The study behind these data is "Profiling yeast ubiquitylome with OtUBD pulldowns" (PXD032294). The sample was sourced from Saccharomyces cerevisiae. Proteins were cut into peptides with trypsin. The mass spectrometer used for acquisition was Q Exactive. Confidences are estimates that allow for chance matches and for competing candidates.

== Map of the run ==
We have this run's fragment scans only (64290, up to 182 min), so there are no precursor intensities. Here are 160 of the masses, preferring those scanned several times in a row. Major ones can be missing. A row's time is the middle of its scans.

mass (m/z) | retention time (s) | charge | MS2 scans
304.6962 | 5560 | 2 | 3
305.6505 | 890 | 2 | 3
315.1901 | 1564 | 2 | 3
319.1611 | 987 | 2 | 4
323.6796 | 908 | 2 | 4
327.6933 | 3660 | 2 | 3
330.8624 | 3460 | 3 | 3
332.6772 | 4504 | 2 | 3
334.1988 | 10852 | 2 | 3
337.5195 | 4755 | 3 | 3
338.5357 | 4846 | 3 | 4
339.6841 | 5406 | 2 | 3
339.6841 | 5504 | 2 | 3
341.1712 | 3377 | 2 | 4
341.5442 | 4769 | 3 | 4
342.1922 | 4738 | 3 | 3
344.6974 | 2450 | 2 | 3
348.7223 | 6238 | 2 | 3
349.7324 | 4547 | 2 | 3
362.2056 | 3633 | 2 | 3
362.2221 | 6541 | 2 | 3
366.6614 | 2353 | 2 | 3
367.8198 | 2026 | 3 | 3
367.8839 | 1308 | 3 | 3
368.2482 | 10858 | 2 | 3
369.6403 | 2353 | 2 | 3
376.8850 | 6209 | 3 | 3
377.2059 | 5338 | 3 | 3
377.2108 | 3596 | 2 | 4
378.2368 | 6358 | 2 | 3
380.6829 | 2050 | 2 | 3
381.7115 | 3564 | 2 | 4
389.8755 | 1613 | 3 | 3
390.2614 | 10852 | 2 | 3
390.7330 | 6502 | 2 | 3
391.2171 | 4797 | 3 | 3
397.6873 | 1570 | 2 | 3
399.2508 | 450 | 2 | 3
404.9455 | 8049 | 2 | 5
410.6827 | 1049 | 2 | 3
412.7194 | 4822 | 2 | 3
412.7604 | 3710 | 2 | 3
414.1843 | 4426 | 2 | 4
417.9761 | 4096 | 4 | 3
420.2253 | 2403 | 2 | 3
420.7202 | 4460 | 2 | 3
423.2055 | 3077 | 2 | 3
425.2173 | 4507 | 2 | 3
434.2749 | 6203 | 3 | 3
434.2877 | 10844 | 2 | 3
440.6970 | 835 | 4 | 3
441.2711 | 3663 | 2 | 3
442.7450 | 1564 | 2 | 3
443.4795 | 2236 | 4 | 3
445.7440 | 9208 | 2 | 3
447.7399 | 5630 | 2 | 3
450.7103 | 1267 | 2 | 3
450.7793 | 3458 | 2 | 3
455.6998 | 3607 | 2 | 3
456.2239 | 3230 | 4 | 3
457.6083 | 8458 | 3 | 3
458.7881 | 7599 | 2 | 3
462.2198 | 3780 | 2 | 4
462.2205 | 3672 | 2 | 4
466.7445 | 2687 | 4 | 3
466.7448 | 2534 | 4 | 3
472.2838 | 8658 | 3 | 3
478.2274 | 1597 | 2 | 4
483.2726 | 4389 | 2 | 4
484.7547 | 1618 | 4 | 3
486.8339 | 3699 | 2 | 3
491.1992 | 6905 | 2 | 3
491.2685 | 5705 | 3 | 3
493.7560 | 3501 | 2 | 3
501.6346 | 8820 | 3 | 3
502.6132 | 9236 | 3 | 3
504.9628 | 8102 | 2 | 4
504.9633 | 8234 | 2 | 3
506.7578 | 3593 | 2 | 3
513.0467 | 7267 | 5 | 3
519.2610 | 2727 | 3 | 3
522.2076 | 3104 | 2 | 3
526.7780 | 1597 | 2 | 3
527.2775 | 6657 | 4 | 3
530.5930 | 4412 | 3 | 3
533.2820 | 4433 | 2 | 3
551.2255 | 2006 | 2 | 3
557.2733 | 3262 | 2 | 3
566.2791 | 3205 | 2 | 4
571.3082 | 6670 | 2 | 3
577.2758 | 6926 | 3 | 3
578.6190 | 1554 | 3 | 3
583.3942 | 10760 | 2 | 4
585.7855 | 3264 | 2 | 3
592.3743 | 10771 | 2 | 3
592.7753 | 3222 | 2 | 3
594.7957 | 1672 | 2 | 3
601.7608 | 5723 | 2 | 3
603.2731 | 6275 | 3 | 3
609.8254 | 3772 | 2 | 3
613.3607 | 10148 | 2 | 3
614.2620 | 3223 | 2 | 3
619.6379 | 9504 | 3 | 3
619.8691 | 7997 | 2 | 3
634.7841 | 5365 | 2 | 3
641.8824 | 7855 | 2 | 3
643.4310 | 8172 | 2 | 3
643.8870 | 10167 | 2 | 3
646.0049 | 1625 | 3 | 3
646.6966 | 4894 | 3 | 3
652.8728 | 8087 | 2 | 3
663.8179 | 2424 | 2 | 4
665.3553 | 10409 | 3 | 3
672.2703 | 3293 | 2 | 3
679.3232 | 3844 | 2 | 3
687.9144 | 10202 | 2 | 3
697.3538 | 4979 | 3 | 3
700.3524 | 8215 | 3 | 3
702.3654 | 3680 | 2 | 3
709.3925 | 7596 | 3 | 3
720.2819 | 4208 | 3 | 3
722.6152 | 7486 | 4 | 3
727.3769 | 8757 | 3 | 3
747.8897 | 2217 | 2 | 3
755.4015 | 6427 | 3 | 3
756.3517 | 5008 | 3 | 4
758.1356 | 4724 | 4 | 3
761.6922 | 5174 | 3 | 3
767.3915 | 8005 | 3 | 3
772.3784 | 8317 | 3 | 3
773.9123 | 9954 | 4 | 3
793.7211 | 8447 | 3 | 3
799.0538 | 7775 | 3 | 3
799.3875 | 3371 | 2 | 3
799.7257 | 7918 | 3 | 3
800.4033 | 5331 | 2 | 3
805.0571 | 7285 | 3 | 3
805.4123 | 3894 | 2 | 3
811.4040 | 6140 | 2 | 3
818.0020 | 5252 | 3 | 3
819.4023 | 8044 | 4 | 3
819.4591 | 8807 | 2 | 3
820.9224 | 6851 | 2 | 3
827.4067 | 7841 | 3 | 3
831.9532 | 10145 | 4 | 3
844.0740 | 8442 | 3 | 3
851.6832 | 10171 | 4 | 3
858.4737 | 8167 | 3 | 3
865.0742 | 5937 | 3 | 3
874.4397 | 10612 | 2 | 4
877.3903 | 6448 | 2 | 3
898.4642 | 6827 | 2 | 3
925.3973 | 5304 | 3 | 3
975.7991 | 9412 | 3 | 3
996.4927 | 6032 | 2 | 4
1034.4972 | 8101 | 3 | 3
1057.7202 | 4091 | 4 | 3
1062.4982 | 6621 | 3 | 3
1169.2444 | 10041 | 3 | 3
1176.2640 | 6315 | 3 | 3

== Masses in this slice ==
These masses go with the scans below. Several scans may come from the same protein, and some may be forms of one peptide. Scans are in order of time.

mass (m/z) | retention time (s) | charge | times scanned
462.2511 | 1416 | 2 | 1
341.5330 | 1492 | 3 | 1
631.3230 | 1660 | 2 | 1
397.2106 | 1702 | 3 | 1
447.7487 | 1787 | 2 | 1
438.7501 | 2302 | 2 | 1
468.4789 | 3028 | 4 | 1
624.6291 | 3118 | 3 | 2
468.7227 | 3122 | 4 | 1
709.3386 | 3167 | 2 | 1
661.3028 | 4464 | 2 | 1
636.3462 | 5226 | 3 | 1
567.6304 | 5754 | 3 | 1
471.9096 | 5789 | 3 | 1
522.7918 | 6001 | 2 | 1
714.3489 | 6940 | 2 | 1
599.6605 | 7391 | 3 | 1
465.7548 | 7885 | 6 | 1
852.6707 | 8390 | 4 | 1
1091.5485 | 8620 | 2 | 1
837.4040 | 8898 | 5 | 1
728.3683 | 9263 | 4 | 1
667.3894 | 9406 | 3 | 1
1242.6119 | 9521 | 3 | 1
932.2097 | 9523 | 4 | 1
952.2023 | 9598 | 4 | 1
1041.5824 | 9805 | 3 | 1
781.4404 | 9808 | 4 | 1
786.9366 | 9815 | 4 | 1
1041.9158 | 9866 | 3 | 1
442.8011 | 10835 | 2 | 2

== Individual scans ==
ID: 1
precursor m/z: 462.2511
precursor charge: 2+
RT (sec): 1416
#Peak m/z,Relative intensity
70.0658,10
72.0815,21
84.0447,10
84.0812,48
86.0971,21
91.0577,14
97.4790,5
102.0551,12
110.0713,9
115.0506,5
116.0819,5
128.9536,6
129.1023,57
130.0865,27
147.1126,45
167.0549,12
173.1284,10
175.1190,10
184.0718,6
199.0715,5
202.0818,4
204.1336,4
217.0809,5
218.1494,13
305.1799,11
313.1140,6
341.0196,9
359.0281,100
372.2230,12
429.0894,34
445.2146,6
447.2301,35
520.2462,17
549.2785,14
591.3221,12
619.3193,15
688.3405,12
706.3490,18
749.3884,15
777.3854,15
First choice: RAEYVSAK [confident]
Source protein: Uncharacterized glycosyl hydrolase YBR056W (YBR056W, P38081)
Marked peaks:
m/z 72.0815: immonium V
m/z 84.0447: immonium E-H2O
m/z 84.0812: immonium K-NH3
m/z 102.0551: immonium E
m/z 129.1023: y1-H2O
m/z 130.0865: y1-NH3
m/z 147.1126: y1
m/z 218.1494: y2
m/z 305.1799: y3
m/z 520.2462: b4
m/z 591.3221: a5
m/z 619.3193: b5
m/z 688.3405: b6-H2O
m/z 706.3490: b6
m/z 749.3884: y7-H2O
m/z 777.3854: b7

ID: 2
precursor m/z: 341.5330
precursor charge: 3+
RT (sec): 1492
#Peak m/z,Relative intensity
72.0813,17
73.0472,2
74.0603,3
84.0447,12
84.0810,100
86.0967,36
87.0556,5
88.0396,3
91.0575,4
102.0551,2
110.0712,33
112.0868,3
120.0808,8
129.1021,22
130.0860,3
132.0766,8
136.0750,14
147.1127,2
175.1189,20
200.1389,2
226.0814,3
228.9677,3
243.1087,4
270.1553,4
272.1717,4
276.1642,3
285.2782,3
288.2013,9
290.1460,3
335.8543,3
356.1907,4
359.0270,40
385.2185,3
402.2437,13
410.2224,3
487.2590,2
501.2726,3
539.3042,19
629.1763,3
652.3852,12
First choice: KNQLHNLR [confident]
Source protein: Initiation-specific alpha-1,6-mannosyltransferase (OCH1, P31755)
Marked peaks:
m/z 84.0447: immonium Q-NH3
m/z 84.0810: immonium K-NH3
m/z 86.0967: immonium L/I
m/z 87.0556: immonium N
m/z 110.0712: immonium H
m/z 112.0868: immonium R-NH3
m/z 175.1189: y1
m/z 270.1553: y4(2+)
m/z 288.2013: y2
m/z 335.8543: parent-NH3(3+)
m/z 356.1907: internal NQL
m/z 385.2185: y3-NH3
m/z 402.2437: y3
m/z 539.3042: y4
m/z 652.3852: y5

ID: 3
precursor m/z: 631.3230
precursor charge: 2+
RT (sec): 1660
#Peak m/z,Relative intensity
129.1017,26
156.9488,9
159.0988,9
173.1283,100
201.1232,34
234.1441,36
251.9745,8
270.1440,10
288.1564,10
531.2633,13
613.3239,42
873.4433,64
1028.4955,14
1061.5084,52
First choice: SLSTPQREESK [fairly confident]
Source protein: Arrestin-related trafficking adapter 3 (ALY2, P47029)
Marked peaks:
m/z 129.1017: y1-H2O
m/z 173.1283: a2
m/z 201.1232: b2
m/z 234.1441: y2
m/z 270.1440: b3-H2O
m/z 288.1564: b3
m/z 531.2633: y9(2+)
m/z 873.4433: y7
m/z 1028.4955: b9
m/z 1061.5084: y9

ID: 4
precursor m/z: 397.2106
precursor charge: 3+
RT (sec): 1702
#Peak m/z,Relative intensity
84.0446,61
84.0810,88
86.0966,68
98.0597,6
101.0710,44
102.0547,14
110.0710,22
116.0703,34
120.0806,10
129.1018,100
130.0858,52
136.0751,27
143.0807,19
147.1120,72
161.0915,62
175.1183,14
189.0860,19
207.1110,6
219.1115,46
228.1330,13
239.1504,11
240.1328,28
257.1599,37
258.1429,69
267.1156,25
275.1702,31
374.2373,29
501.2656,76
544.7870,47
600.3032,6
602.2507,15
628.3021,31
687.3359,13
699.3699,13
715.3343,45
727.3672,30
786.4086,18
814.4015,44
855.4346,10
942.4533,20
First choice: TSGDRDAIVQK [confident]
Source protein: Uncharacterized glycosyl hydrolase YBR056W (YBR056W, P38081)
Marked peaks:
m/z 84.0446: immonium Q-NH3
m/z 84.0810: immonium K-NH3
m/z 86.0966: immonium L/I
m/z 101.0710: immonium Q
m/z 129.1018: y1-H2O
m/z 130.0858: y1-NH3
m/z 147.1120: y1
m/z 161.0915: a2
m/z 189.0860: b2
m/z 257.1599: y2-H2O
m/z 258.1429: y2-NH3
m/z 275.1702: y2
m/z 374.2373: y3
m/z 501.2656: y9(2+)
m/z 544.7870: y10(2+)

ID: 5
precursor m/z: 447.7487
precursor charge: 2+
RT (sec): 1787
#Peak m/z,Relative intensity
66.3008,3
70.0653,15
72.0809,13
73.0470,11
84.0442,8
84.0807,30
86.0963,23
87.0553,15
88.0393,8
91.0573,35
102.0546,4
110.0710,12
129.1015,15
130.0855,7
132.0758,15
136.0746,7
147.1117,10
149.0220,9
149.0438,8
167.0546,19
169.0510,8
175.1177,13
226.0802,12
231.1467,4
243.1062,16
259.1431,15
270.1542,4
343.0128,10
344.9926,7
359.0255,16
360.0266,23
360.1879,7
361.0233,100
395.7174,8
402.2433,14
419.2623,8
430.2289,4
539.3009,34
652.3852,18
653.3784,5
Against scan 2, the neutral mass is about 128.09 Da lighter. Recurring here: scan 2's y1, y3, y4, y4(2+) and y5.
First choice: NQLHNLR [fairly confident]
Source protein: Initiation-specific alpha-1,6-mannosyltransferase (OCH1, P31755)
Marked peaks:
m/z 84.0442: immonium Q-NH3
m/z 86.0963: immonium L/I
m/z 87.0553: a1
m/z 110.0710: immonium H
m/z 175.1177: y1
m/z 226.0802: b2-NH3
m/z 243.1062: b2
m/z 270.1542: y4(2+)
m/z 402.2433: y3
m/z 539.3009: y4
m/z 652.3852: y5

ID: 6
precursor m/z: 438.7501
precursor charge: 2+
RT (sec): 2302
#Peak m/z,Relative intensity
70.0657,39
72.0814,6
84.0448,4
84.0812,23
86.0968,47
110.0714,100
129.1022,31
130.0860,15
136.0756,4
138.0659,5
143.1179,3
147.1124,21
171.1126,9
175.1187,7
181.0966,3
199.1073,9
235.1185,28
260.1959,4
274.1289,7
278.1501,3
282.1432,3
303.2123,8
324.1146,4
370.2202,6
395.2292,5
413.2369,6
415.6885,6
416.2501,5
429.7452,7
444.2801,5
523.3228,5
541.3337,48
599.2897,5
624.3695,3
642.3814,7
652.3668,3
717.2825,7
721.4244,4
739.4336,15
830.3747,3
First choice: HPTPPSLK [confident]
Source protein: Arrestin-related trafficking adapter 3 (ALY2, P47029)
Marked peaks:
m/z 70.0657: immonium P
m/z 84.0812: immonium K-NH3
m/z 86.0968: immonium L/I
m/z 110.0714: immonium H
m/z 129.1022: y1-H2O
m/z 130.0860: y1-NH3
m/z 147.1124: y1
m/z 171.1126: internal PT-CO
m/z 181.0966: internal PT-H2O
m/z 199.1073: internal PT
m/z 235.1185: b2
m/z 260.1959: y2
m/z 282.1432: internal PPS
m/z 370.2202: y7(2+)
m/z 395.2292: internal PPSL
m/z 429.7452: parent-H2O(2+)
m/z 444.2801: y4
m/z 523.3228: y5-H2O
m/z 541.3337: y5
m/z 599.2897: b6-H2O
m/z 624.3695: y6-H2O
m/z 642.3814: y6
m/z 721.4244: y7-H2O
m/z 739.4336: y7

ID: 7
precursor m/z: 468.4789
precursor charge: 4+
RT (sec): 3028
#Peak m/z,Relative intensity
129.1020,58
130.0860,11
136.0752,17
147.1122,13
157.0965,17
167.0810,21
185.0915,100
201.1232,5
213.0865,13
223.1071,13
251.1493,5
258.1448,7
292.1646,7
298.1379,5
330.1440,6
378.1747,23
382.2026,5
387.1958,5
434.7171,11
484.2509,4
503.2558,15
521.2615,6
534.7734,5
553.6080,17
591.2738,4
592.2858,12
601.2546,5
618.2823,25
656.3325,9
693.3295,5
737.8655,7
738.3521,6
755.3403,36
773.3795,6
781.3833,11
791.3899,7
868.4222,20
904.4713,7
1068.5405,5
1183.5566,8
First choice: DPPSYKDTVLHDNNQK [confident]
Source protein: Arrestin-related trafficking adapter 3 (ALY2, P47029)
Marked peaks:
m/z 129.1020: y1-H2O
m/z 130.0860: y1-NH3
m/z 136.0752: immonium Y
m/z 147.1122: y1
m/z 185.0915: a2
m/z 201.1232: internal TV
m/z 213.0865: b2
m/z 251.1493: internal LH
m/z 258.1448: y2-NH3
m/z 292.1646: internal YK
m/z 378.1747: y6(2+)
m/z 434.7171: y7(2+)
m/z 484.2509: y8(2+)
m/z 503.2558: y4
m/z 521.2615: y13(3+)
m/z 534.7734: y9(2+)
m/z 553.6080: y14(3+)
m/z 591.2738: internal PSYKD
m/z 592.2858: y10(2+)
m/z 601.2546: y5-NH3
m/z 618.2823: y5
m/z 656.3325: y11(2+)
m/z 737.8655: y12(2+)
m/z 755.3403: y6
m/z 781.3833: y13(2+)
m/z 868.4222: y7
m/z 1068.5405: y9
m/z 1183.5566: y10

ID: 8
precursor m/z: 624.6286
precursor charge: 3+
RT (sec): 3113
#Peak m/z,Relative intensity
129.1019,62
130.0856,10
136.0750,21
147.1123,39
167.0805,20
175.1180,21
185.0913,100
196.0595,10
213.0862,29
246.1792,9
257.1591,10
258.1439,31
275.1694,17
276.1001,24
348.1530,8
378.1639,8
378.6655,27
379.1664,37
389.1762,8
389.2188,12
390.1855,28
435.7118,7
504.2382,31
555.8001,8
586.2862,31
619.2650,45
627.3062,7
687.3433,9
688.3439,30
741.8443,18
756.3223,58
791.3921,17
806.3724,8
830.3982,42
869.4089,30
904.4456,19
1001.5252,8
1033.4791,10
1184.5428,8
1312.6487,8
Compared with scan 7, this peptide measures about 0.98 Da heavier. Shared peaks include that scan's b2 and y1. Moved by the same mass, divided by the ion's charge: that scan's y4 to 504.2382, y5 to 619.2650, y6 to 756.3223, y6(2+) to 378.6655, y7 to 869.4089.
First choice: DPPSYKDTVLHDNN[+0.9840]QK [leaning]; alternatively DPPSYKDTVLHDN[+0.9840]NQK [doubtful]
Source protein: Arrestin-related trafficking adapter 3 (ALY2, P47029)
Marked peaks for the first candidate:
m/z 129.1019: y1-H2O
m/z 130.0856: y1-NH3
m/z 136.0750: immonium Y
m/z 147.1123: y1
m/z 185.0913: a2
m/z 213.0862: b2
m/z 257.1591: y2-H2O
m/z 258.1439: y2-NH3
m/z 275.1694: y2
m/z 348.1530: internal PSY
m/z 378.6655: y6(2+)
m/z 504.2382: y4
m/z 586.2862: y15(3+)
m/z 619.2650: y5
m/z 627.3062: b11(2+)
m/z 741.8443: b13(2+)
m/z 756.3223: y6
m/z 830.3982: y14(2+)
m/z 869.4089: y7
m/z 1184.5428: y10
m/z 1312.6487: y11

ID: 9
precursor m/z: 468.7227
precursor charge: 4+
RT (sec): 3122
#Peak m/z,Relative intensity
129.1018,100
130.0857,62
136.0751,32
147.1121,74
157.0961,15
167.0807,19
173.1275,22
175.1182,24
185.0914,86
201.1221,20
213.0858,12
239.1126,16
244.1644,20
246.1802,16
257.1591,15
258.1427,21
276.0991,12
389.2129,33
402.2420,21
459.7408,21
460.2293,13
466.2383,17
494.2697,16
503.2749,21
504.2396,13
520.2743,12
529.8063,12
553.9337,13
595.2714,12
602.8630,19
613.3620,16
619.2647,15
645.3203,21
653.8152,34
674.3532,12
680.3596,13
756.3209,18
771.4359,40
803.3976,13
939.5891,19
Against scan 7, the neutral mass is about 0.98 Da heavier. The peaks in common include scan 7's b2 and y1. Shifted by that mass, divided by the ion's charge: scan 7's y4 to 504.2396, y5 to 619.2647, y6 to 756.3209, y14(3+) to 553.9337.
First choice: DPPSYKDTVLHDN[+0.9840]NQK [leaning]; alternatively DPPSYKDTVLHDNN[+0.9840]QK [doubtful]
Source protein: Arrestin-related trafficking adapter 3 (ALY2, P47029)
Marked peaks for the first candidate:
m/z 129.1018: y1-H2O
m/z 130.0857: y1-NH3
m/z 136.0751: immonium Y
m/z 147.1121: y1
m/z 185.0914: a2
m/z 213.0858: b2
m/z 257.1591: y2-H2O
m/z 258.1427: y2-NH3
m/z 389.2129: y3
m/z 504.2396: y4
m/z 553.9337: y14(3+)
m/z 619.2647: y5
m/z 756.3209: y6

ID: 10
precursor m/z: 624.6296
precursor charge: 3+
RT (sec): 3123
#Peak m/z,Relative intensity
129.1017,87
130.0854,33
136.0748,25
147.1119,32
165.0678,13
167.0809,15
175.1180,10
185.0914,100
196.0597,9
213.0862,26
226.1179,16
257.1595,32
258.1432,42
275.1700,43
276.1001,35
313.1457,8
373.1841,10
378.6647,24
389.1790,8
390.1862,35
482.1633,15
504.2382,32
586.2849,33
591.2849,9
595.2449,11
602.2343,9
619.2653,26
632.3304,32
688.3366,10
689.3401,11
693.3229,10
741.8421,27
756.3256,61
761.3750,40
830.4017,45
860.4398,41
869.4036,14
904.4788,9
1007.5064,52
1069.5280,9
Against scan 7, the neutral mass is about 0.98 Da heavier. The peaks in common include that scan's b2 and y1. Moved by the same mass, divided by the ion's charge: that scan's y4 to 504.2382, y5 to 619.2653, y6 to 756.3256, y6(2+) to 378.6647, y7 to 869.4036.
First choice: DPPSYKDTVLHDNN[+0.9840]QK [confident]
Source protein: Arrestin-related trafficking adapter 3 (ALY2, P47029)
Marked peaks:
m/z 129.1017: y1-H2O
m/z 130.0854: y1-NH3
m/z 136.0748: immonium Y
m/z 147.1119: y1
m/z 185.0914: a2
m/z 213.0862: b2
m/z 257.1595: y2-H2O
m/z 258.1432: y2-NH3
m/z 275.1700: y2
m/z 378.6647: y6(2+)
m/z 482.1633: internal HDNN[+0.9840]
m/z 504.2382: y4
m/z 586.2849: y15(3+)
m/z 602.2343: y5-NH3
m/z 619.2653: y5
m/z 741.8421: b13(2+)
m/z 756.3256: y6
m/z 830.4017: y14(2+)
m/z 869.4036: y7
m/z 1069.5280: y9

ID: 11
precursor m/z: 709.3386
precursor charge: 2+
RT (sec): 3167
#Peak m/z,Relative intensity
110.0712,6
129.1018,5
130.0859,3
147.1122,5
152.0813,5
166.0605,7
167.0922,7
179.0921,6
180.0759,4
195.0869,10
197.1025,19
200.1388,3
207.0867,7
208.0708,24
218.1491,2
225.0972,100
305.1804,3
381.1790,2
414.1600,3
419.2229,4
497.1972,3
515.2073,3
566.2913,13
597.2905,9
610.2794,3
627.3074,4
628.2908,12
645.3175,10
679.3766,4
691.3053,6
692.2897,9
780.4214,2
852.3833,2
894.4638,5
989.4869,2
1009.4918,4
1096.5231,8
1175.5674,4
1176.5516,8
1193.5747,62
First choice: SHPSDNTIFNSAK [confident]
Source protein: Arrestin-related trafficking adapter 3 (ALY2, P47029)
Marked peaks:
m/z 110.0712: immonium H
m/z 129.1018: y1-H2O
m/z 130.0859: y1-NH3
m/z 147.1122: y1
m/z 197.1025: a2
m/z 200.1388: y2-H2O
m/z 207.0867: b2-H2O
m/z 218.1491: y2
m/z 225.0972: b2
m/z 305.1804: y3
m/z 414.1600: internal PSDN
m/z 419.2229: y4
m/z 515.2073: internal PSDNT
m/z 566.2913: y5
m/z 597.2905: y11(2+)
m/z 628.2908: internal PSDNTI
m/z 679.3766: y6
m/z 780.4214: y7
m/z 852.3833: b8
m/z 894.4638: y8
m/z 1009.4918: y9
m/z 1096.5231: y10
m/z 1175.5674: y11-H2O
m/z 1176.5516: y11-NH3
m/z 1193.5747: y11

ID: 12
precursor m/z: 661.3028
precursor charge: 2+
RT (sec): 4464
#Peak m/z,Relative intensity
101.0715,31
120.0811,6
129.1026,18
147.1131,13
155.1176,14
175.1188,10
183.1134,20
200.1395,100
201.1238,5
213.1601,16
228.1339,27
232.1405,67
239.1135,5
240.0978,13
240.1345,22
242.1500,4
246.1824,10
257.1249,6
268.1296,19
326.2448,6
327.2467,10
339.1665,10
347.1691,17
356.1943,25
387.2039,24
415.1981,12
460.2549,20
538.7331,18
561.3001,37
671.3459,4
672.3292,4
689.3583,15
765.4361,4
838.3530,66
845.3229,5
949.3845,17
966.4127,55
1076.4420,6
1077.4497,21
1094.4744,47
First choice: NLQQC[+45.9877]QTLDGR [confident]
Source protein: Homothallic switching endonuclease (HO, P09932)
Marked peaks:
m/z 101.0715: immonium Q
m/z 175.1188: y1
m/z 200.1395: a2
m/z 228.1339: b2
m/z 232.1405: y2
m/z 242.1500: internal LQ
m/z 257.1249: internal QQ
m/z 339.1665: b3-NH3
m/z 347.1691: y3
m/z 356.1943: b3
m/z 460.2549: y4
m/z 538.7331: y9-H2O(2+)
m/z 561.3001: y5
m/z 671.3459: y6-H2O
m/z 672.3292: y6-NH3
m/z 689.3583: y6
m/z 838.3530: y7
m/z 845.3229: b7-NH3
m/z 949.3845: y8-NH3
m/z 966.4127: y8
m/z 1077.4497: y9-NH3
m/z 1094.4744: y9

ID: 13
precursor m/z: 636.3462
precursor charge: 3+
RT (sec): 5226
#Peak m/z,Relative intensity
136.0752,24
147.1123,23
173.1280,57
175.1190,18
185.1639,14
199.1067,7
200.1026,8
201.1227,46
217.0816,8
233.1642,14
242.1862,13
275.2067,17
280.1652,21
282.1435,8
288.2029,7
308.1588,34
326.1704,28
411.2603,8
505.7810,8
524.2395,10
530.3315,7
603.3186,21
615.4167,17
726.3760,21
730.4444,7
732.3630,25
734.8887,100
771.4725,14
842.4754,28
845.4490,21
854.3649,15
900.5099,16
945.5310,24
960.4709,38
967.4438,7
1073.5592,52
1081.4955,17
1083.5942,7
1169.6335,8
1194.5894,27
First choice: [-17.0265]-QTLLPTTSHSQDINLKK [confident]
Source protein: Initiation-specific alpha-1,6-mannosyltransferase (OCH1, P31755)
Marked peaks:
m/z 147.1123: y1
m/z 275.2067: y2
m/z 308.1588: b3-H2O
m/z 326.1704: b3
m/z 615.4167: y5
m/z 726.3760: y13-NH3(2+)
m/z 730.4444: y6
m/z 734.8887: y13(2+)
m/z 945.5310: y8
m/z 1169.6335: y10

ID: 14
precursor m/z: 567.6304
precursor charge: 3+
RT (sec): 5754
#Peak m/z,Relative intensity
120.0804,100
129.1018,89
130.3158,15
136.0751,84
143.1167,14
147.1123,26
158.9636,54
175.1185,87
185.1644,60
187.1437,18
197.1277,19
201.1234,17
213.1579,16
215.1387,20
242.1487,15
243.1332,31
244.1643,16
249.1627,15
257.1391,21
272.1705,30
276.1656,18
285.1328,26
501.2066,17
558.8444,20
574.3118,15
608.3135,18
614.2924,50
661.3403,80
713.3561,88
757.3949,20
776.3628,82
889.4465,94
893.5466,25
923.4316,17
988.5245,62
First choice: HFSEIVVIDSHVYR [confident]
Source protein: Uncharacterized glycosyl hydrolase YBR056W (YBR056W, P38081)
Marked peaks:
m/z 120.0804: immonium F
m/z 136.0751: immonium Y
m/z 175.1185: y1
m/z 185.1644: internal IV-CO
m/z 213.1579: internal IV
m/z 215.1387: internal EI-CO
m/z 243.1332: internal EI
m/z 257.1391: a2
m/z 285.1328: b2
m/z 501.2066: b4
m/z 574.3118: y4
m/z 614.2924: b5
m/z 661.3403: y5
m/z 713.3561: b6
m/z 776.3628: y6
m/z 889.4465: y7
m/z 988.5245: y8

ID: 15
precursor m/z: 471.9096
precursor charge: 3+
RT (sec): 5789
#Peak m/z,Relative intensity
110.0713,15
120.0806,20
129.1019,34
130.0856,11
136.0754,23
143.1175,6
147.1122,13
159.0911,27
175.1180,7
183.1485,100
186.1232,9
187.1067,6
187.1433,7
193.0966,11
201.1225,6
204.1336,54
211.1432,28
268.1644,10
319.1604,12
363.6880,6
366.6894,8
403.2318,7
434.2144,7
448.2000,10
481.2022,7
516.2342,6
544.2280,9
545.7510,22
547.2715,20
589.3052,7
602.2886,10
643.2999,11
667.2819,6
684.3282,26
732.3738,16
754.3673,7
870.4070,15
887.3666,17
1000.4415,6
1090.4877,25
First choice: IPIGYWHVEDGK [confident]
Source protein: Uncharacterized glycosyl hydrolase YBR056W (YBR056W, P38081)
Marked peaks:
m/z 110.0713: immonium H
m/z 129.1019: y1-H2O
m/z 130.0856: y1-NH3
m/z 136.0754: immonium Y
m/z 147.1122: y1
m/z 159.0911: immonium W
m/z 183.1485: a2
m/z 186.1232: y2-H2O
m/z 187.1067: y2-NH3
m/z 204.1336: y2
m/z 211.1432: b2
m/z 268.1644: internal PIG
m/z 319.1604: y3
m/z 434.2144: y11(3+)
m/z 448.2000: y4
m/z 481.2022: internal HVED
m/z 544.2280: internal GYWH
m/z 545.7510: y9(2+)
m/z 547.2715: y5
m/z 602.2886: y10(2+)
m/z 684.3282: y6
m/z 754.3673: internal PIGYWH
m/z 870.4070: y7
m/z 1090.4877: y9

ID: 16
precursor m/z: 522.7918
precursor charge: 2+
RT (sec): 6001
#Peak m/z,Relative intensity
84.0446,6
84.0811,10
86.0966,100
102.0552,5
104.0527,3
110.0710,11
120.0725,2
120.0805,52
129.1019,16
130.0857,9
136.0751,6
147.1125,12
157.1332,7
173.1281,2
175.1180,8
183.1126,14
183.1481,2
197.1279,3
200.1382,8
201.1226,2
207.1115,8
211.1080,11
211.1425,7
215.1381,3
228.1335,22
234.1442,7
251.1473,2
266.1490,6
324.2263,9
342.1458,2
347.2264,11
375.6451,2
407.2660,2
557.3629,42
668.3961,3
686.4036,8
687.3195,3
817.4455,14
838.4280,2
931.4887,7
First choice: LNMEPLLSK [confident]
Source protein: Arrestin-related trafficking adapter 3 (ALY2, P47029)
Marked peaks:
m/z 84.0446: immonium E-H2O
m/z 84.0811: immonium K-NH3
m/z 86.0966: immonium L/I
m/z 102.0552: immonium E
m/z 104.0527: immonium M
m/z 129.1019: y1-H2O
m/z 130.0857: y1-NH3
m/z 147.1125: y1
m/z 173.1281: internal LS-CO
m/z 183.1126: internal LS-H2O
m/z 183.1481: internal PL-CO
m/z 200.1382: a2
m/z 201.1226: internal LS
m/z 211.1080: b2-NH3
m/z 211.1425: internal PL
m/z 228.1335: b2
m/z 234.1442: y2
m/z 324.2263: internal PLL
m/z 342.1458: b3-NH3
m/z 347.2264: y3
m/z 557.3629: y5
m/z 668.3961: y6-H2O
m/z 686.4036: y6
m/z 817.4455: y7
m/z 931.4887: y8

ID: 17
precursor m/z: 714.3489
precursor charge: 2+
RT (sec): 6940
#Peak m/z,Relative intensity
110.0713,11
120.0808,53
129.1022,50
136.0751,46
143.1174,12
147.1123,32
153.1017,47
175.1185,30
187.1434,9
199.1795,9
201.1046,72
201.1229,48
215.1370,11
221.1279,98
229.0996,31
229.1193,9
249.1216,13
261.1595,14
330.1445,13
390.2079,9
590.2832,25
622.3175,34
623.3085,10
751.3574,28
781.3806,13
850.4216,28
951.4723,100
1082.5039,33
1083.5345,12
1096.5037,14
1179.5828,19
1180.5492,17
First choice: TFPMTVEGEFAAK [confident]
Source protein: Homothallic switching endonuclease (HO, P09932)
Marked peaks:
m/z 120.0808: immonium F
m/z 129.1022: y1-H2O
m/z 147.1123: y1
m/z 201.1046: internal PM-CO
m/z 201.1229: y2-NH3
m/z 221.1279: a2
m/z 229.0996: internal PM
m/z 249.1216: b2
m/z 330.1445: internal PMT
m/z 590.2832: y11(2+)
m/z 622.3175: y6
m/z 751.3574: y7
m/z 850.4216: y8
m/z 951.4723: y9
m/z 1082.5039: y10
m/z 1179.5828: y11

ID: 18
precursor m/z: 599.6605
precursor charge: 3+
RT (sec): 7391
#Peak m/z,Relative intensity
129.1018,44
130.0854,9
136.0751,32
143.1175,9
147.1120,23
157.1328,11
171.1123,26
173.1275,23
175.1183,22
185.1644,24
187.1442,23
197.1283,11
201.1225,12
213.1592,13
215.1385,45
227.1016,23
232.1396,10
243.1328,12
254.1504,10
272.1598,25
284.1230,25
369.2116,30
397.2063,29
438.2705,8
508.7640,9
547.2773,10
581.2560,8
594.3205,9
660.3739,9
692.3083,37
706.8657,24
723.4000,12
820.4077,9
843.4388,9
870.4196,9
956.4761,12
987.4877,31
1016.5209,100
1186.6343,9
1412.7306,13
First choice: LGITPEGLPVKGPEC[+45.9877]IK [fairly confident]
Source protein: Homothallic switching endonuclease (HO, P09932)
Marked peaks:
m/z 129.1018: y1-H2O
m/z 130.0854: y1-NH3
m/z 143.1175: a2
m/z 147.1120: y1
m/z 171.1123: b2
m/z 254.1504: internal GIT-H2O
m/z 272.1598: internal GIT
m/z 284.1230: internal PEG
m/z 369.2116: internal GITP
m/z 397.2063: internal PEGL
m/z 508.7640: y9(2+)
m/z 692.3083: y6
m/z 706.8657: y13(2+)
m/z 820.4077: y7
m/z 1016.5209: y9
m/z 1186.6343: y11
m/z 1412.7306: y13

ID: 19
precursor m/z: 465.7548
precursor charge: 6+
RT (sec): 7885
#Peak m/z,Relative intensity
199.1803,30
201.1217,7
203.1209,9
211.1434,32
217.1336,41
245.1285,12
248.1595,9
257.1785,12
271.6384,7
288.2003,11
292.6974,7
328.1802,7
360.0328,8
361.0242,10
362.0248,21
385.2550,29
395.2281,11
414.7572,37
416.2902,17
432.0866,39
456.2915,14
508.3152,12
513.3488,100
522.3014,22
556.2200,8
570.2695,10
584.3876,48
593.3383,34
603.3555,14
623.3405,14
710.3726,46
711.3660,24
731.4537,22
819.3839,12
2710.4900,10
First choice: IPIGYWHVEDGKHLDSLPFAPLRK as its M+1 isotope [fairly confident]
Source protein: Uncharacterized glycosyl hydrolase YBR056W (YBR056W, P38081)
Marked peaks:
m/z 211.1434: b2
m/z 257.1785: y4(2+)
m/z 292.6974: y5(2+)
m/z 414.7572: y7(2+)
m/z 513.3488: y4
m/z 584.3876: y5
m/z 731.4537: y6

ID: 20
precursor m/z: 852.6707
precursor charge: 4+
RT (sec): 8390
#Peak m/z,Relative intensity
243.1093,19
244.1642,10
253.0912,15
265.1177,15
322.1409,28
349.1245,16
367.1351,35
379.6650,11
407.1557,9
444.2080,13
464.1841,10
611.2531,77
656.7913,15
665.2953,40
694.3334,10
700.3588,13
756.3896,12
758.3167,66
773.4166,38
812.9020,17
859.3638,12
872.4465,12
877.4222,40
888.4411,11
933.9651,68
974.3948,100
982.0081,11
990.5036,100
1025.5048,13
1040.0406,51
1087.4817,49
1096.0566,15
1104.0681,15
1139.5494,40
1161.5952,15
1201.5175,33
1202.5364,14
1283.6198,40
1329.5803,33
First choice: HDNPFFTDLNQVLIEDELKNHDKNELNR [confident]
Source protein: Arrestin-related trafficking adapter 3 (ALY2, P47029)
Marked peaks:
m/z 243.1093: internal NQ
m/z 253.0912: b2
m/z 349.1245: b3-H2O
m/z 367.1351: b3
m/z 379.6650: b6(2+)
m/z 444.2080: internal TDLN
m/z 464.1841: b4
m/z 611.2531: b5
m/z 665.2953: b11(2+)
m/z 756.3896: y6-NH3
m/z 758.3167: b6
m/z 773.4166: y6
m/z 812.9020: y13(2+)
m/z 859.3638: b7
m/z 877.4222: y14(2+)
m/z 888.4411: y7
m/z 933.9651: y15(2+)
m/z 974.3948: b8
m/z 990.5036: y16(2+)
m/z 1025.5048: y8
m/z 1040.0406: y17(2+)
m/z 1087.4817: b9
m/z 1104.0681: y18(2+)
m/z 1139.5494: y9
m/z 1201.5175: b10
m/z 1329.5803: b11

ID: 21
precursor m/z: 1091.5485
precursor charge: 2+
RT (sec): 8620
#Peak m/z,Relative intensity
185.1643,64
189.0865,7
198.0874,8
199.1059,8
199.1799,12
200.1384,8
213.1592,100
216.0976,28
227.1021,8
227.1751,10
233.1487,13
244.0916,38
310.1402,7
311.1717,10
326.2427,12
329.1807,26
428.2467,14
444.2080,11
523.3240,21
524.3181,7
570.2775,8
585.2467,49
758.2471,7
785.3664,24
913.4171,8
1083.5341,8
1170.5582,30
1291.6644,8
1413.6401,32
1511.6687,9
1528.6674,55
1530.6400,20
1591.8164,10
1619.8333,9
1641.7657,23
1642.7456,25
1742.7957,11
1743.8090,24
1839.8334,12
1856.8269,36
First choice: VLINTLDNESGLQSINESTL with a sodium ion in place of a proton (+21.982 Da); the site is not settled [fairly confident]
Source protein: Arrestin-related trafficking adapter 3 (ALY2, P47029)
Marked peaks:
m/z 185.1643: a2
m/z 189.0865: internal ST
m/z 198.0874: internal NT-H2O
m/z 199.1799: internal LI-CO
m/z 213.1592: b2
m/z 216.0976: internal NT
m/z 227.1751: internal LI
m/z 233.1487: y2
m/z 244.0916: internal NE
m/z 311.1717: internal INT-H2O
m/z 326.2427: b3
m/z 329.1807: internal INT
m/z 444.2080: internal NTLD
m/z 523.3240: b5-H2O
m/z 585.2467: y5
m/z 785.3664: y7
m/z 913.4171: y8
m/z 1083.5341: y10
m/z 1170.5582: y11
m/z 1413.6401: y13
m/z 1528.6674: y14
m/z 1641.7657: y15
m/z 1742.7957: y16
m/z 1856.8269: y17

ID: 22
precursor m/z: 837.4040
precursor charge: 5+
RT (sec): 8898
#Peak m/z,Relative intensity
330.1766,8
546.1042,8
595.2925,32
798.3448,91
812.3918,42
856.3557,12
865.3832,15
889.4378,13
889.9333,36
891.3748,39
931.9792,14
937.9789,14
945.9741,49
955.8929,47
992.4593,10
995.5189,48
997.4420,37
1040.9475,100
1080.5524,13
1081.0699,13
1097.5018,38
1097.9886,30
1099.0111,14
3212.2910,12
First choice: NSKPSLLSSDEISHQPGLVIGIEADPDRDDWSEWYAR [fairly confident]
Source protein: Initiation-specific alpha-1,6-mannosyltransferase (OCH1, P31755)
Marked peaks:
m/z 330.1766: b3
m/z 595.2925: y4
m/z 798.3448: y12(2+)
m/z 812.3918: b15(2+)
m/z 889.4378: b17(2+)
m/z 891.3748: y14(2+)
m/z 945.9741: b18(2+)
m/z 955.8929: y15(2+)
m/z 995.5189: b19(2+)
m/z 997.4420: y7
m/z 1040.9475: y17(2+)
m/z 1080.5524: b21(2+)
m/z 1097.5018: y18(2+)

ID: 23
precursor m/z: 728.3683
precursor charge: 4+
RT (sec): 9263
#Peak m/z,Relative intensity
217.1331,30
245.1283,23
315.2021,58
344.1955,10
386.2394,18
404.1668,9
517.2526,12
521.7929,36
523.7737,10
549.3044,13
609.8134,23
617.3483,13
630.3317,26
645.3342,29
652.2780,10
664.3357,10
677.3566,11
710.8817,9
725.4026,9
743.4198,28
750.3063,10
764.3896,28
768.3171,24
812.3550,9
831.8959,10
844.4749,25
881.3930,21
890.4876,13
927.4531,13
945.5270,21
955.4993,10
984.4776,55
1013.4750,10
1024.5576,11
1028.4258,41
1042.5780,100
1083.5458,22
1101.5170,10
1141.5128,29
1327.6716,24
First choice: EHHLIIFSSATALYPFVGYSQYAPAK [fairly confident]
Source protein: 3-ketodihydrosphingosine reductase TSC10 (TSC10, P38342)
Marked peaks:
m/z 217.1331: internal PF-CO
m/z 245.1283: internal PF
m/z 315.2021: y3
m/z 344.1955: internal PFV
m/z 386.2394: y4
m/z 404.1668: b3
m/z 517.2526: b4
m/z 523.7737: b9-H2O(2+)
m/z 549.3044: y5
m/z 609.8134: b11-H2O(2+)
m/z 630.3317: b5
m/z 645.3342: b12-H2O(2+)
m/z 664.3357: y12(2+)
m/z 677.3566: y6
m/z 710.8817: b13(2+)
m/z 725.4026: b6-H2O
m/z 743.4198: b6
m/z 764.3896: y7
m/z 890.4876: b7
m/z 927.4531: y8
m/z 984.4776: y9
m/z 1083.5458: y10
m/z 1327.6716: y12

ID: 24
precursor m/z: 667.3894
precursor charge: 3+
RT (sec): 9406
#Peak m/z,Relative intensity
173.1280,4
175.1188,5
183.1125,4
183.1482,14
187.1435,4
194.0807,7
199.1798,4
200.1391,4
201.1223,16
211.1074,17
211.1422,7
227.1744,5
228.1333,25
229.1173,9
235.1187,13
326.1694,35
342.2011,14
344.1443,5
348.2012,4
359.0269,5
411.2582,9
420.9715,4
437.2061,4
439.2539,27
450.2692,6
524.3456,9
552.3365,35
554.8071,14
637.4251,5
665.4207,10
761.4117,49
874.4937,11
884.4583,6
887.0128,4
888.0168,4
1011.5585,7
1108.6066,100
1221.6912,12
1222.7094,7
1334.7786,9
First choice: VQPLDILIPHLPSTSLTR [fairly confident]
Source protein: Arrestin-related trafficking adapter 3 (ALY2, P47029)
Marked peaks:
m/z 173.1280: internal SL-CO
m/z 175.1188: y1
m/z 183.1125: internal SL-H2O
m/z 183.1482: internal PL-CO
m/z 199.1798: internal IL-CO
m/z 200.1391: a2
m/z 201.1223: internal SL
m/z 211.1074: b2-NH3
m/z 211.1422: internal PL
m/z 227.1744: internal IL
m/z 228.1333: b2
m/z 229.1173: internal LD
m/z 235.1187: internal PH
m/z 326.1694: internal PLD
m/z 342.2011: internal LDI
m/z 348.2012: internal IPH
m/z 439.2539: internal PLDI
m/z 552.3365: internal PLDIL
m/z 554.8071: y10(2+)
m/z 665.4207: internal PLDILI
m/z 761.4117: y7
m/z 874.4937: y8
m/z 887.0128: y16(2+)
m/z 1011.5585: y9
m/z 1108.6066: y10
m/z 1221.6912: y11
m/z 1222.7094: b11-NH3
m/z 1334.7786: y12

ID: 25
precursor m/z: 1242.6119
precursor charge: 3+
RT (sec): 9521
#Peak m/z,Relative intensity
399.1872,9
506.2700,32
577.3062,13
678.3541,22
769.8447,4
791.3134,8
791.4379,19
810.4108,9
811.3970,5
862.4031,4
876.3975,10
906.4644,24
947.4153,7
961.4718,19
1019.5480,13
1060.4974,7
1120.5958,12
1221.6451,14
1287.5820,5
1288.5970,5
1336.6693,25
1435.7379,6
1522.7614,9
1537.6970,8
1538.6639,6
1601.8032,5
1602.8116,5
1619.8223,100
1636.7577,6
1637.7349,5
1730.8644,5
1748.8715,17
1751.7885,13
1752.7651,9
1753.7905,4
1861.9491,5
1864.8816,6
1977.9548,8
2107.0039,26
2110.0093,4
First choice: VNEDSFLRPNDSYVDLLEPSVDTTIDITAPYAR [confident]
Source protein: Arrestin-related trafficking adapter 3 (ALY2, P47029)
Marked peaks:
m/z 399.1872: internal PSVD
m/z 506.2700: y4
m/z 577.3062: y5
m/z 678.3541: y6
m/z 791.4379: y7
m/z 810.4108: y15(2+)
m/z 876.3975: b15(2+)
m/z 906.4644: y8
m/z 961.4718: b8
m/z 1019.5480: y9
m/z 1120.5958: y10
m/z 1221.6451: y11
m/z 1287.5820: b11
m/z 1336.6693: y12
m/z 1435.7379: y13
m/z 1522.7614: y14
m/z 1537.6970: b13
m/z 1601.8032: y15-H2O
m/z 1602.8116: y15-NH3
m/z 1619.8223: y15
m/z 1636.7577: b14
m/z 1730.8644: y16-H2O
m/z 1748.8715: y16
m/z 1751.7885: b15
m/z 1861.9491: y17
m/z 1864.8816: b16
m/z 1977.9548: b17
m/z 2107.0039: b18

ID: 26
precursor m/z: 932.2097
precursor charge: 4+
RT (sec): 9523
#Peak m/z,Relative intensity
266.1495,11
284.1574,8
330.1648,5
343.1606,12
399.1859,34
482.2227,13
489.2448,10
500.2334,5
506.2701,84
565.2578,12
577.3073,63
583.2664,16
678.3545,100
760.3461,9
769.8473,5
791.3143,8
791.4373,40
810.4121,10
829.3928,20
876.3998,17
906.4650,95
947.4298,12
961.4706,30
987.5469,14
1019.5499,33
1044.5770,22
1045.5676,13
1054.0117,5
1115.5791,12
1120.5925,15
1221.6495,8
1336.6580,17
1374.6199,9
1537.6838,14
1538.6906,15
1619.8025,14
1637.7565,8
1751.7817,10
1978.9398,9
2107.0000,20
The same neutral mass as scan 25, in a different charge state and at about the same time. Shared peaks include scan 25's y6, y7, y8, y9, y10, y11, y12 and y15(2+).
First choice: VNEDSFLRPNDSYVDLLEPSVDTTIDITAPYAR [fairly confident]
Source protein: Arrestin-related trafficking adapter 3 (ALY2, P47029)
Marked peaks:
m/z 266.1495: internal PSV-H2O
m/z 284.1574: internal PSV
m/z 330.1648: internal TID
m/z 343.1606: b3
m/z 399.1859: internal PSVD
m/z 489.2448: y4-NH3
m/z 500.2334: internal PSVDT
m/z 506.2701: y4
m/z 577.3073: y5
m/z 678.3545: y6
m/z 760.3461: b13-H2O(2+)
m/z 791.4373: y7
m/z 810.4121: y15(2+)
m/z 876.3998: b15(2+)
m/z 906.4650: y8
m/z 961.4706: b8
m/z 1019.5499: y9
m/z 1120.5925: y10
m/z 1221.6495: y11
m/z 1336.6580: y12
m/z 1374.6199: b12
m/z 1537.6838: b13
m/z 1538.6906: b13 iso1
m/z 1751.7817: b15
m/z 2107.0000: b18

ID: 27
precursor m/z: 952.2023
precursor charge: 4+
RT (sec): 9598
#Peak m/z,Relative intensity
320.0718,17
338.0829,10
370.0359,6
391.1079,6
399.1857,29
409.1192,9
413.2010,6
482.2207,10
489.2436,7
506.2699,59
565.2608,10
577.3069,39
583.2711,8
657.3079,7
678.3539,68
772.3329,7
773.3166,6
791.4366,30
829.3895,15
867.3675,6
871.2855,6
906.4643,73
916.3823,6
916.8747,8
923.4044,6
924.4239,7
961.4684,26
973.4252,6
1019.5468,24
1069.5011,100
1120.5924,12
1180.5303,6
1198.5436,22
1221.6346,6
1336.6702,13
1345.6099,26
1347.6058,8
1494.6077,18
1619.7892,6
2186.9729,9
Relative to scan 25, this peptide measures about 79.97 Da heavier. Recurring here: scan 25's y5, y6, y7, y8, y9, y10, y11 and y12. Moved by the same mass, divided by the ion's charge: scan 25's b15(2+) to 916.3823, b18 to 2186.9729.
First choice: VNEDSFLRPNDS[+79.9663]YVDLLEPSVDTTIDITAPYAR [tentative]; alternatively VNEDSFLRPNDSY[+79.9663]VDLLEPSVDTTIDITAPYAR [doubtful]; alternatively VNEDSFLRPNDSYVDLLEPS[+79.9663]VDTTIDITAPYAR [doubtful]
Source protein: Arrestin-related trafficking adapter 3 (ALY2, P47029)
Marked peaks for the first candidate:
m/z 399.1857: internal PSVD
m/z 413.2010: internal EPSV
m/z 489.2436: y4-NH3
m/z 506.2699: y4
m/z 577.3069: y5
m/z 678.3539: y6
m/z 791.4366: y7
m/z 906.4643: y8
m/z 916.3823: b15(2+)
m/z 961.4684: b8
m/z 1019.5468: y9
m/z 1120.5924: y10
m/z 1221.6346: y11
m/z 1336.6702: y12
m/z 2186.9729: b18

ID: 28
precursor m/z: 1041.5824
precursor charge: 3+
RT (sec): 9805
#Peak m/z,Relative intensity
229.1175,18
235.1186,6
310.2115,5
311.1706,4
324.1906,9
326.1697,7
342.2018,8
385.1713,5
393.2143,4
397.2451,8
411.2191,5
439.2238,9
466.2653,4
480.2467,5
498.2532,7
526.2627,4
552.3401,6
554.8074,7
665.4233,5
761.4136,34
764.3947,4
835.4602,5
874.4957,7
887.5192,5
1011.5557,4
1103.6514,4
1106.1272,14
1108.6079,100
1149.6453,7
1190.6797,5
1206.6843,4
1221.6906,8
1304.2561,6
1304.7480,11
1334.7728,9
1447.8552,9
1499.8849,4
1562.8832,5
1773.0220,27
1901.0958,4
Against scan 24, the neutral mass is about 1122.58 Da heavier. Shared peaks include that scan's y7, y8, y9, y10, y10(2+), y11 and y12.
First choice: EVLSSPVLSPNVQPLDILIPHLPSTSLTR [confident]
Source protein: Arrestin-related trafficking adapter 3 (ALY2, P47029)
Marked peaks:
m/z 229.1175: b2
m/z 235.1186: internal PH
m/z 310.2115: internal PVL
m/z 311.1706: internal PNV
m/z 324.1906: b3-H2O
m/z 326.1697: internal PLD
m/z 342.2018: b3
m/z 397.2451: internal SPVL
m/z 411.2191: b4-H2O
m/z 498.2532: b5-H2O
m/z 552.3401: internal PLDIL
m/z 554.8074: y10(2+)
m/z 665.4233: internal PLDILI
m/z 761.4136: y7
m/z 874.4957: y8
m/z 1011.5557: y9
m/z 1106.1272: y20(2+)
m/z 1108.6079: y10
m/z 1149.6453: y21(2+)
m/z 1221.6906: y11
m/z 1334.7728: y12
m/z 1447.8552: y13
m/z 1562.8832: y14
m/z 1773.0220: y16
m/z 1901.0958: y17

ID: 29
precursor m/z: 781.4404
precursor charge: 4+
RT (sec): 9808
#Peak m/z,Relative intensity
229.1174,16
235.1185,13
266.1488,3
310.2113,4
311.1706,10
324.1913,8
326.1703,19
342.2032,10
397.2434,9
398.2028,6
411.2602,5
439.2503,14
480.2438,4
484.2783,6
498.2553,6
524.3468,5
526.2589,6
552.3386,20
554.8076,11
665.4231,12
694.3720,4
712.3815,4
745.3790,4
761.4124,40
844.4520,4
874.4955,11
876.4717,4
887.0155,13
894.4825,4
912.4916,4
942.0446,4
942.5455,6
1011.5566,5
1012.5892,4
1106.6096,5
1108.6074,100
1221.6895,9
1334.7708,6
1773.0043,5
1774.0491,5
The same neutral mass as scan 28, at another charge and at about the same time. The peaks in common include scan 28's y7, y8, y9, y10, y10(2+), y11, y12 and y16.
First choice: EVLSSPVLSPNVQPLDILIPHLPSTSLTR [fairly confident]
Source protein: Arrestin-related trafficking adapter 3 (ALY2, P47029)
Marked peaks:
m/z 229.1174: b2
m/z 235.1185: internal PH
m/z 310.2113: internal PVL
m/z 311.1706: internal PNV
m/z 324.1913: b3-H2O
m/z 326.1703: internal PLD
m/z 342.2032: b3
m/z 397.2434: internal SPVL
m/z 398.2028: internal SPNV
m/z 439.2503: internal PLDI
m/z 498.2553: b5-H2O
m/z 552.3386: internal PLDIL
m/z 554.8076: y10(2+)
m/z 665.4231: internal PLDILI
m/z 694.3720: b7-H2O
m/z 712.3815: b7
m/z 761.4124: y7
m/z 874.4955: y8
m/z 887.0155: y16(2+)
m/z 894.4825: b9-H2O
m/z 912.4916: b9
m/z 942.0446: y17-H2O(2+)
m/z 942.5455: y17-H2O(2+) iso1
m/z 1011.5566: y9
m/z 1108.6074: y10
m/z 1221.6895: y11
m/z 1334.7708: y12
m/z 1773.0043: y16

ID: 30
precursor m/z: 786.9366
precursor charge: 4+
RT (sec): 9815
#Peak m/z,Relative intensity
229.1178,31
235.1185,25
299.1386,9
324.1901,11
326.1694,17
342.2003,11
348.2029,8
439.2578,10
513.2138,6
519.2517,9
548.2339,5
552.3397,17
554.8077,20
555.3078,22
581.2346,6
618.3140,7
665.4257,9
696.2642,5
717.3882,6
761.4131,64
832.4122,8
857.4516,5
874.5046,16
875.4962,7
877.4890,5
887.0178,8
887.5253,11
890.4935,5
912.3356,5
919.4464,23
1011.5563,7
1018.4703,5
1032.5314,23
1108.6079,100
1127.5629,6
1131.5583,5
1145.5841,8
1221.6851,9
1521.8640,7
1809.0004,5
First choice: unknown

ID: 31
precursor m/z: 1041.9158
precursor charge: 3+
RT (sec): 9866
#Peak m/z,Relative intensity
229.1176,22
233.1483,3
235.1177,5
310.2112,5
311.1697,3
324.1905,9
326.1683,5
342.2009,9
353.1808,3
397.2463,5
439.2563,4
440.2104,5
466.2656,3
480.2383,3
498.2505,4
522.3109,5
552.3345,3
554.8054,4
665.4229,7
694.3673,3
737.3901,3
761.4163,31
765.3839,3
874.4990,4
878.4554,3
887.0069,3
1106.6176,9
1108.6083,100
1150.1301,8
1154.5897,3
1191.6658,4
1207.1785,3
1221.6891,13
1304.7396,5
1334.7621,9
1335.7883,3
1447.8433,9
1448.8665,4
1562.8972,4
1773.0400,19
Compared with scan 29, the neutral mass is about 0.99 Da heavier. The peaks in common include that scan's y7, y8, y10, y10(2+), y11, y12, y16 and y16(2+).
First choice: EVLSSPVLSPN[+0.9840]VQPLDILIPHLPSTSLTR [leaning]; alternatively EVLSSPVLSPNVQ[+0.9840]PLDILIPHLPSTSLTR [doubtful]
Source protein: Arrestin-related trafficking adapter 3 (ALY2, P47029)
Marked peaks for the first candidate:
m/z 229.1176: b2
m/z 235.1177: internal PH
m/z 310.2112: internal PVL
m/z 324.1905: b3-H2O
m/z 326.1683: internal PLD
m/z 342.2009: b3
m/z 397.2463: internal SPVL
m/z 439.2563: internal PLDI
m/z 440.2104: internal PN[+0.9840]VQ
m/z 498.2505: b5-H2O
m/z 552.3345: internal PLDIL
m/z 554.8054: y10(2+)
m/z 665.4229: internal PLDILI
m/z 694.3673: b7-H2O
m/z 761.4163: y7
m/z 874.4990: y8
m/z 887.0069: y16(2+)
m/z 1106.6176: y20(2+)
m/z 1108.6083: y10
m/z 1150.1301: y21(2+)
m/z 1221.6891: y11
m/z 1304.7396: y24(2+)
m/z 1334.7621: y12
m/z 1447.8433: y13
m/z 1562.8972: y14
m/z 1773.0400: y16

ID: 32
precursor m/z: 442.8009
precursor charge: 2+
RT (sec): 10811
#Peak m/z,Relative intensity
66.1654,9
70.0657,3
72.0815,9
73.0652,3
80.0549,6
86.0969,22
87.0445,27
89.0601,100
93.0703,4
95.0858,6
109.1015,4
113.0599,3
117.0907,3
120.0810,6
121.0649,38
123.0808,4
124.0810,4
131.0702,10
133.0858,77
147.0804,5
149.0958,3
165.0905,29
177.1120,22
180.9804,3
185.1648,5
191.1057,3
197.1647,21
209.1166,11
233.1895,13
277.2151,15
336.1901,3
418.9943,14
First choice: unidentified

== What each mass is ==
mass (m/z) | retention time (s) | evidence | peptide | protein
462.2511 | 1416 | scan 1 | RAEYVSAK | YBR056W
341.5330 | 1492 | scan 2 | KNQLHNLR | OCH1
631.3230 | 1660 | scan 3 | SLSTPQREESK | ALY2
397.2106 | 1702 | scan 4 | TSGDRDAIVQK | YBR056W
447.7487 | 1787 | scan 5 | NQLHNLR | OCH1
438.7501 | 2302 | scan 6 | HPTPPSLK | ALY2
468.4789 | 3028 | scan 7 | DPPSYKDTVLHDNNQK | ALY2
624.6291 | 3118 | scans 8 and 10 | DPPSYKDTVLHDNN[+0.9840]QK | ALY2
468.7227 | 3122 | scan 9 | DPPSYKDTVLHDN[+0.9840]NQK (site uncertain) | ALY2
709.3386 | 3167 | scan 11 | SHPSDNTIFNSAK | ALY2
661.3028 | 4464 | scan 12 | NLQQC[+45.9877]QTLDGR | HO
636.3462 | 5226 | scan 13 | [-17.0265]-QTLLPTTSHSQDINLKK | OCH1
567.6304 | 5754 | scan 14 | HFSEIVVIDSHVYR | YBR056W
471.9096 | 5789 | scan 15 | IPIGYWHVEDGK | YBR056W
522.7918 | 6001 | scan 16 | LNMEPLLSK | ALY2
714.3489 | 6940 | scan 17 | TFPMTVEGEFAAK | HO
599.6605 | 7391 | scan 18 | LGITPEGLPVKGPEC[+45.9877]IK | HO
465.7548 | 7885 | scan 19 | IPIGYWHVEDGKHLDSLPFAPLRK as its M+1 isotope | YBR056W
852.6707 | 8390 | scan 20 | HDNPFFTDLNQVLIEDELKNHDKNELNR | ALY2
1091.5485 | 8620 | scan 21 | VLINTLDNESGLQSINESTL, carrying a sodium ion in place of a proton (+21.982 Da) at an undetermined site | ALY2
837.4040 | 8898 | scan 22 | NSKPSLLSSDEISHQPGLVIGIEADPDRDDWSEWYAR | OCH1
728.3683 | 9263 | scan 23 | EHHLIIFSSATALYPFVGYSQYAPAK | TSC10
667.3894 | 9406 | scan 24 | VQPLDILIPHLPSTSLTR | ALY2
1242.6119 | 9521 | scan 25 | VNEDSFLRPNDSYVDLLEPSVDTTIDITAPYAR | ALY2
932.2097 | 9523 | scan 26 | VNEDSFLRPNDSYVDLLEPSVDTTIDITAPYAR | ALY2
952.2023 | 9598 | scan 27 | VNEDSFLRPNDS[+79.9663]YVDLLEPSVDTTIDITAPYAR (site uncertain) | ALY2
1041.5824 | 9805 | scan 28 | EVLSSPVLSPNVQPLDILIPHLPSTSLTR | ALY2
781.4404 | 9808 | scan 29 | EVLSSPVLSPNVQPLDILIPHLPSTSLTR | ALY2
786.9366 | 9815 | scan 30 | no label | -
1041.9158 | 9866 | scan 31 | EVLSSPVLSPN[+0.9840]VQPLDILIPHLPSTSLTR (site uncertain) | ALY2
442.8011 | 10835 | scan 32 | no label | -

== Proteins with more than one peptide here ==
- Scans 1, 4, 14, 15 and 19: 5 peptides of Uncharacterized glycosyl hydrolase YBR056W (YBR056W, P38081). These scans cover residues 125-148, 285-298, 346-356 and 471-478 of its 501 residues.
- Scans 2, 5, 13 and 22: 4 peptides of Initiation-specific alpha-1,6-mannosyltransferase (OCH1, P31755). These scans cover residues 50-66, 74-81 and 221-257 of its 480 residues.
- Scans 3, 6, 7, 8, 9, 10, 11, 16, 20, 21, 24, 25, 26, 27, 28, 29 and 31: 10 peptides of Arrestin-related trafficking adapter 3 (ALY2, P47029). These scans cover residues 578-606, 617-629, 699-714, 721-728, 774-784, 849-876, 904-912, 920-952 and 1027-1046 of its 1046 residues.
- Scans 12, 17 and 18: 3 peptides of Homothallic switching endonuclease (HO, P09932). These scans cover residues 113-123, 134-146 and 544-560 of its 586 residues.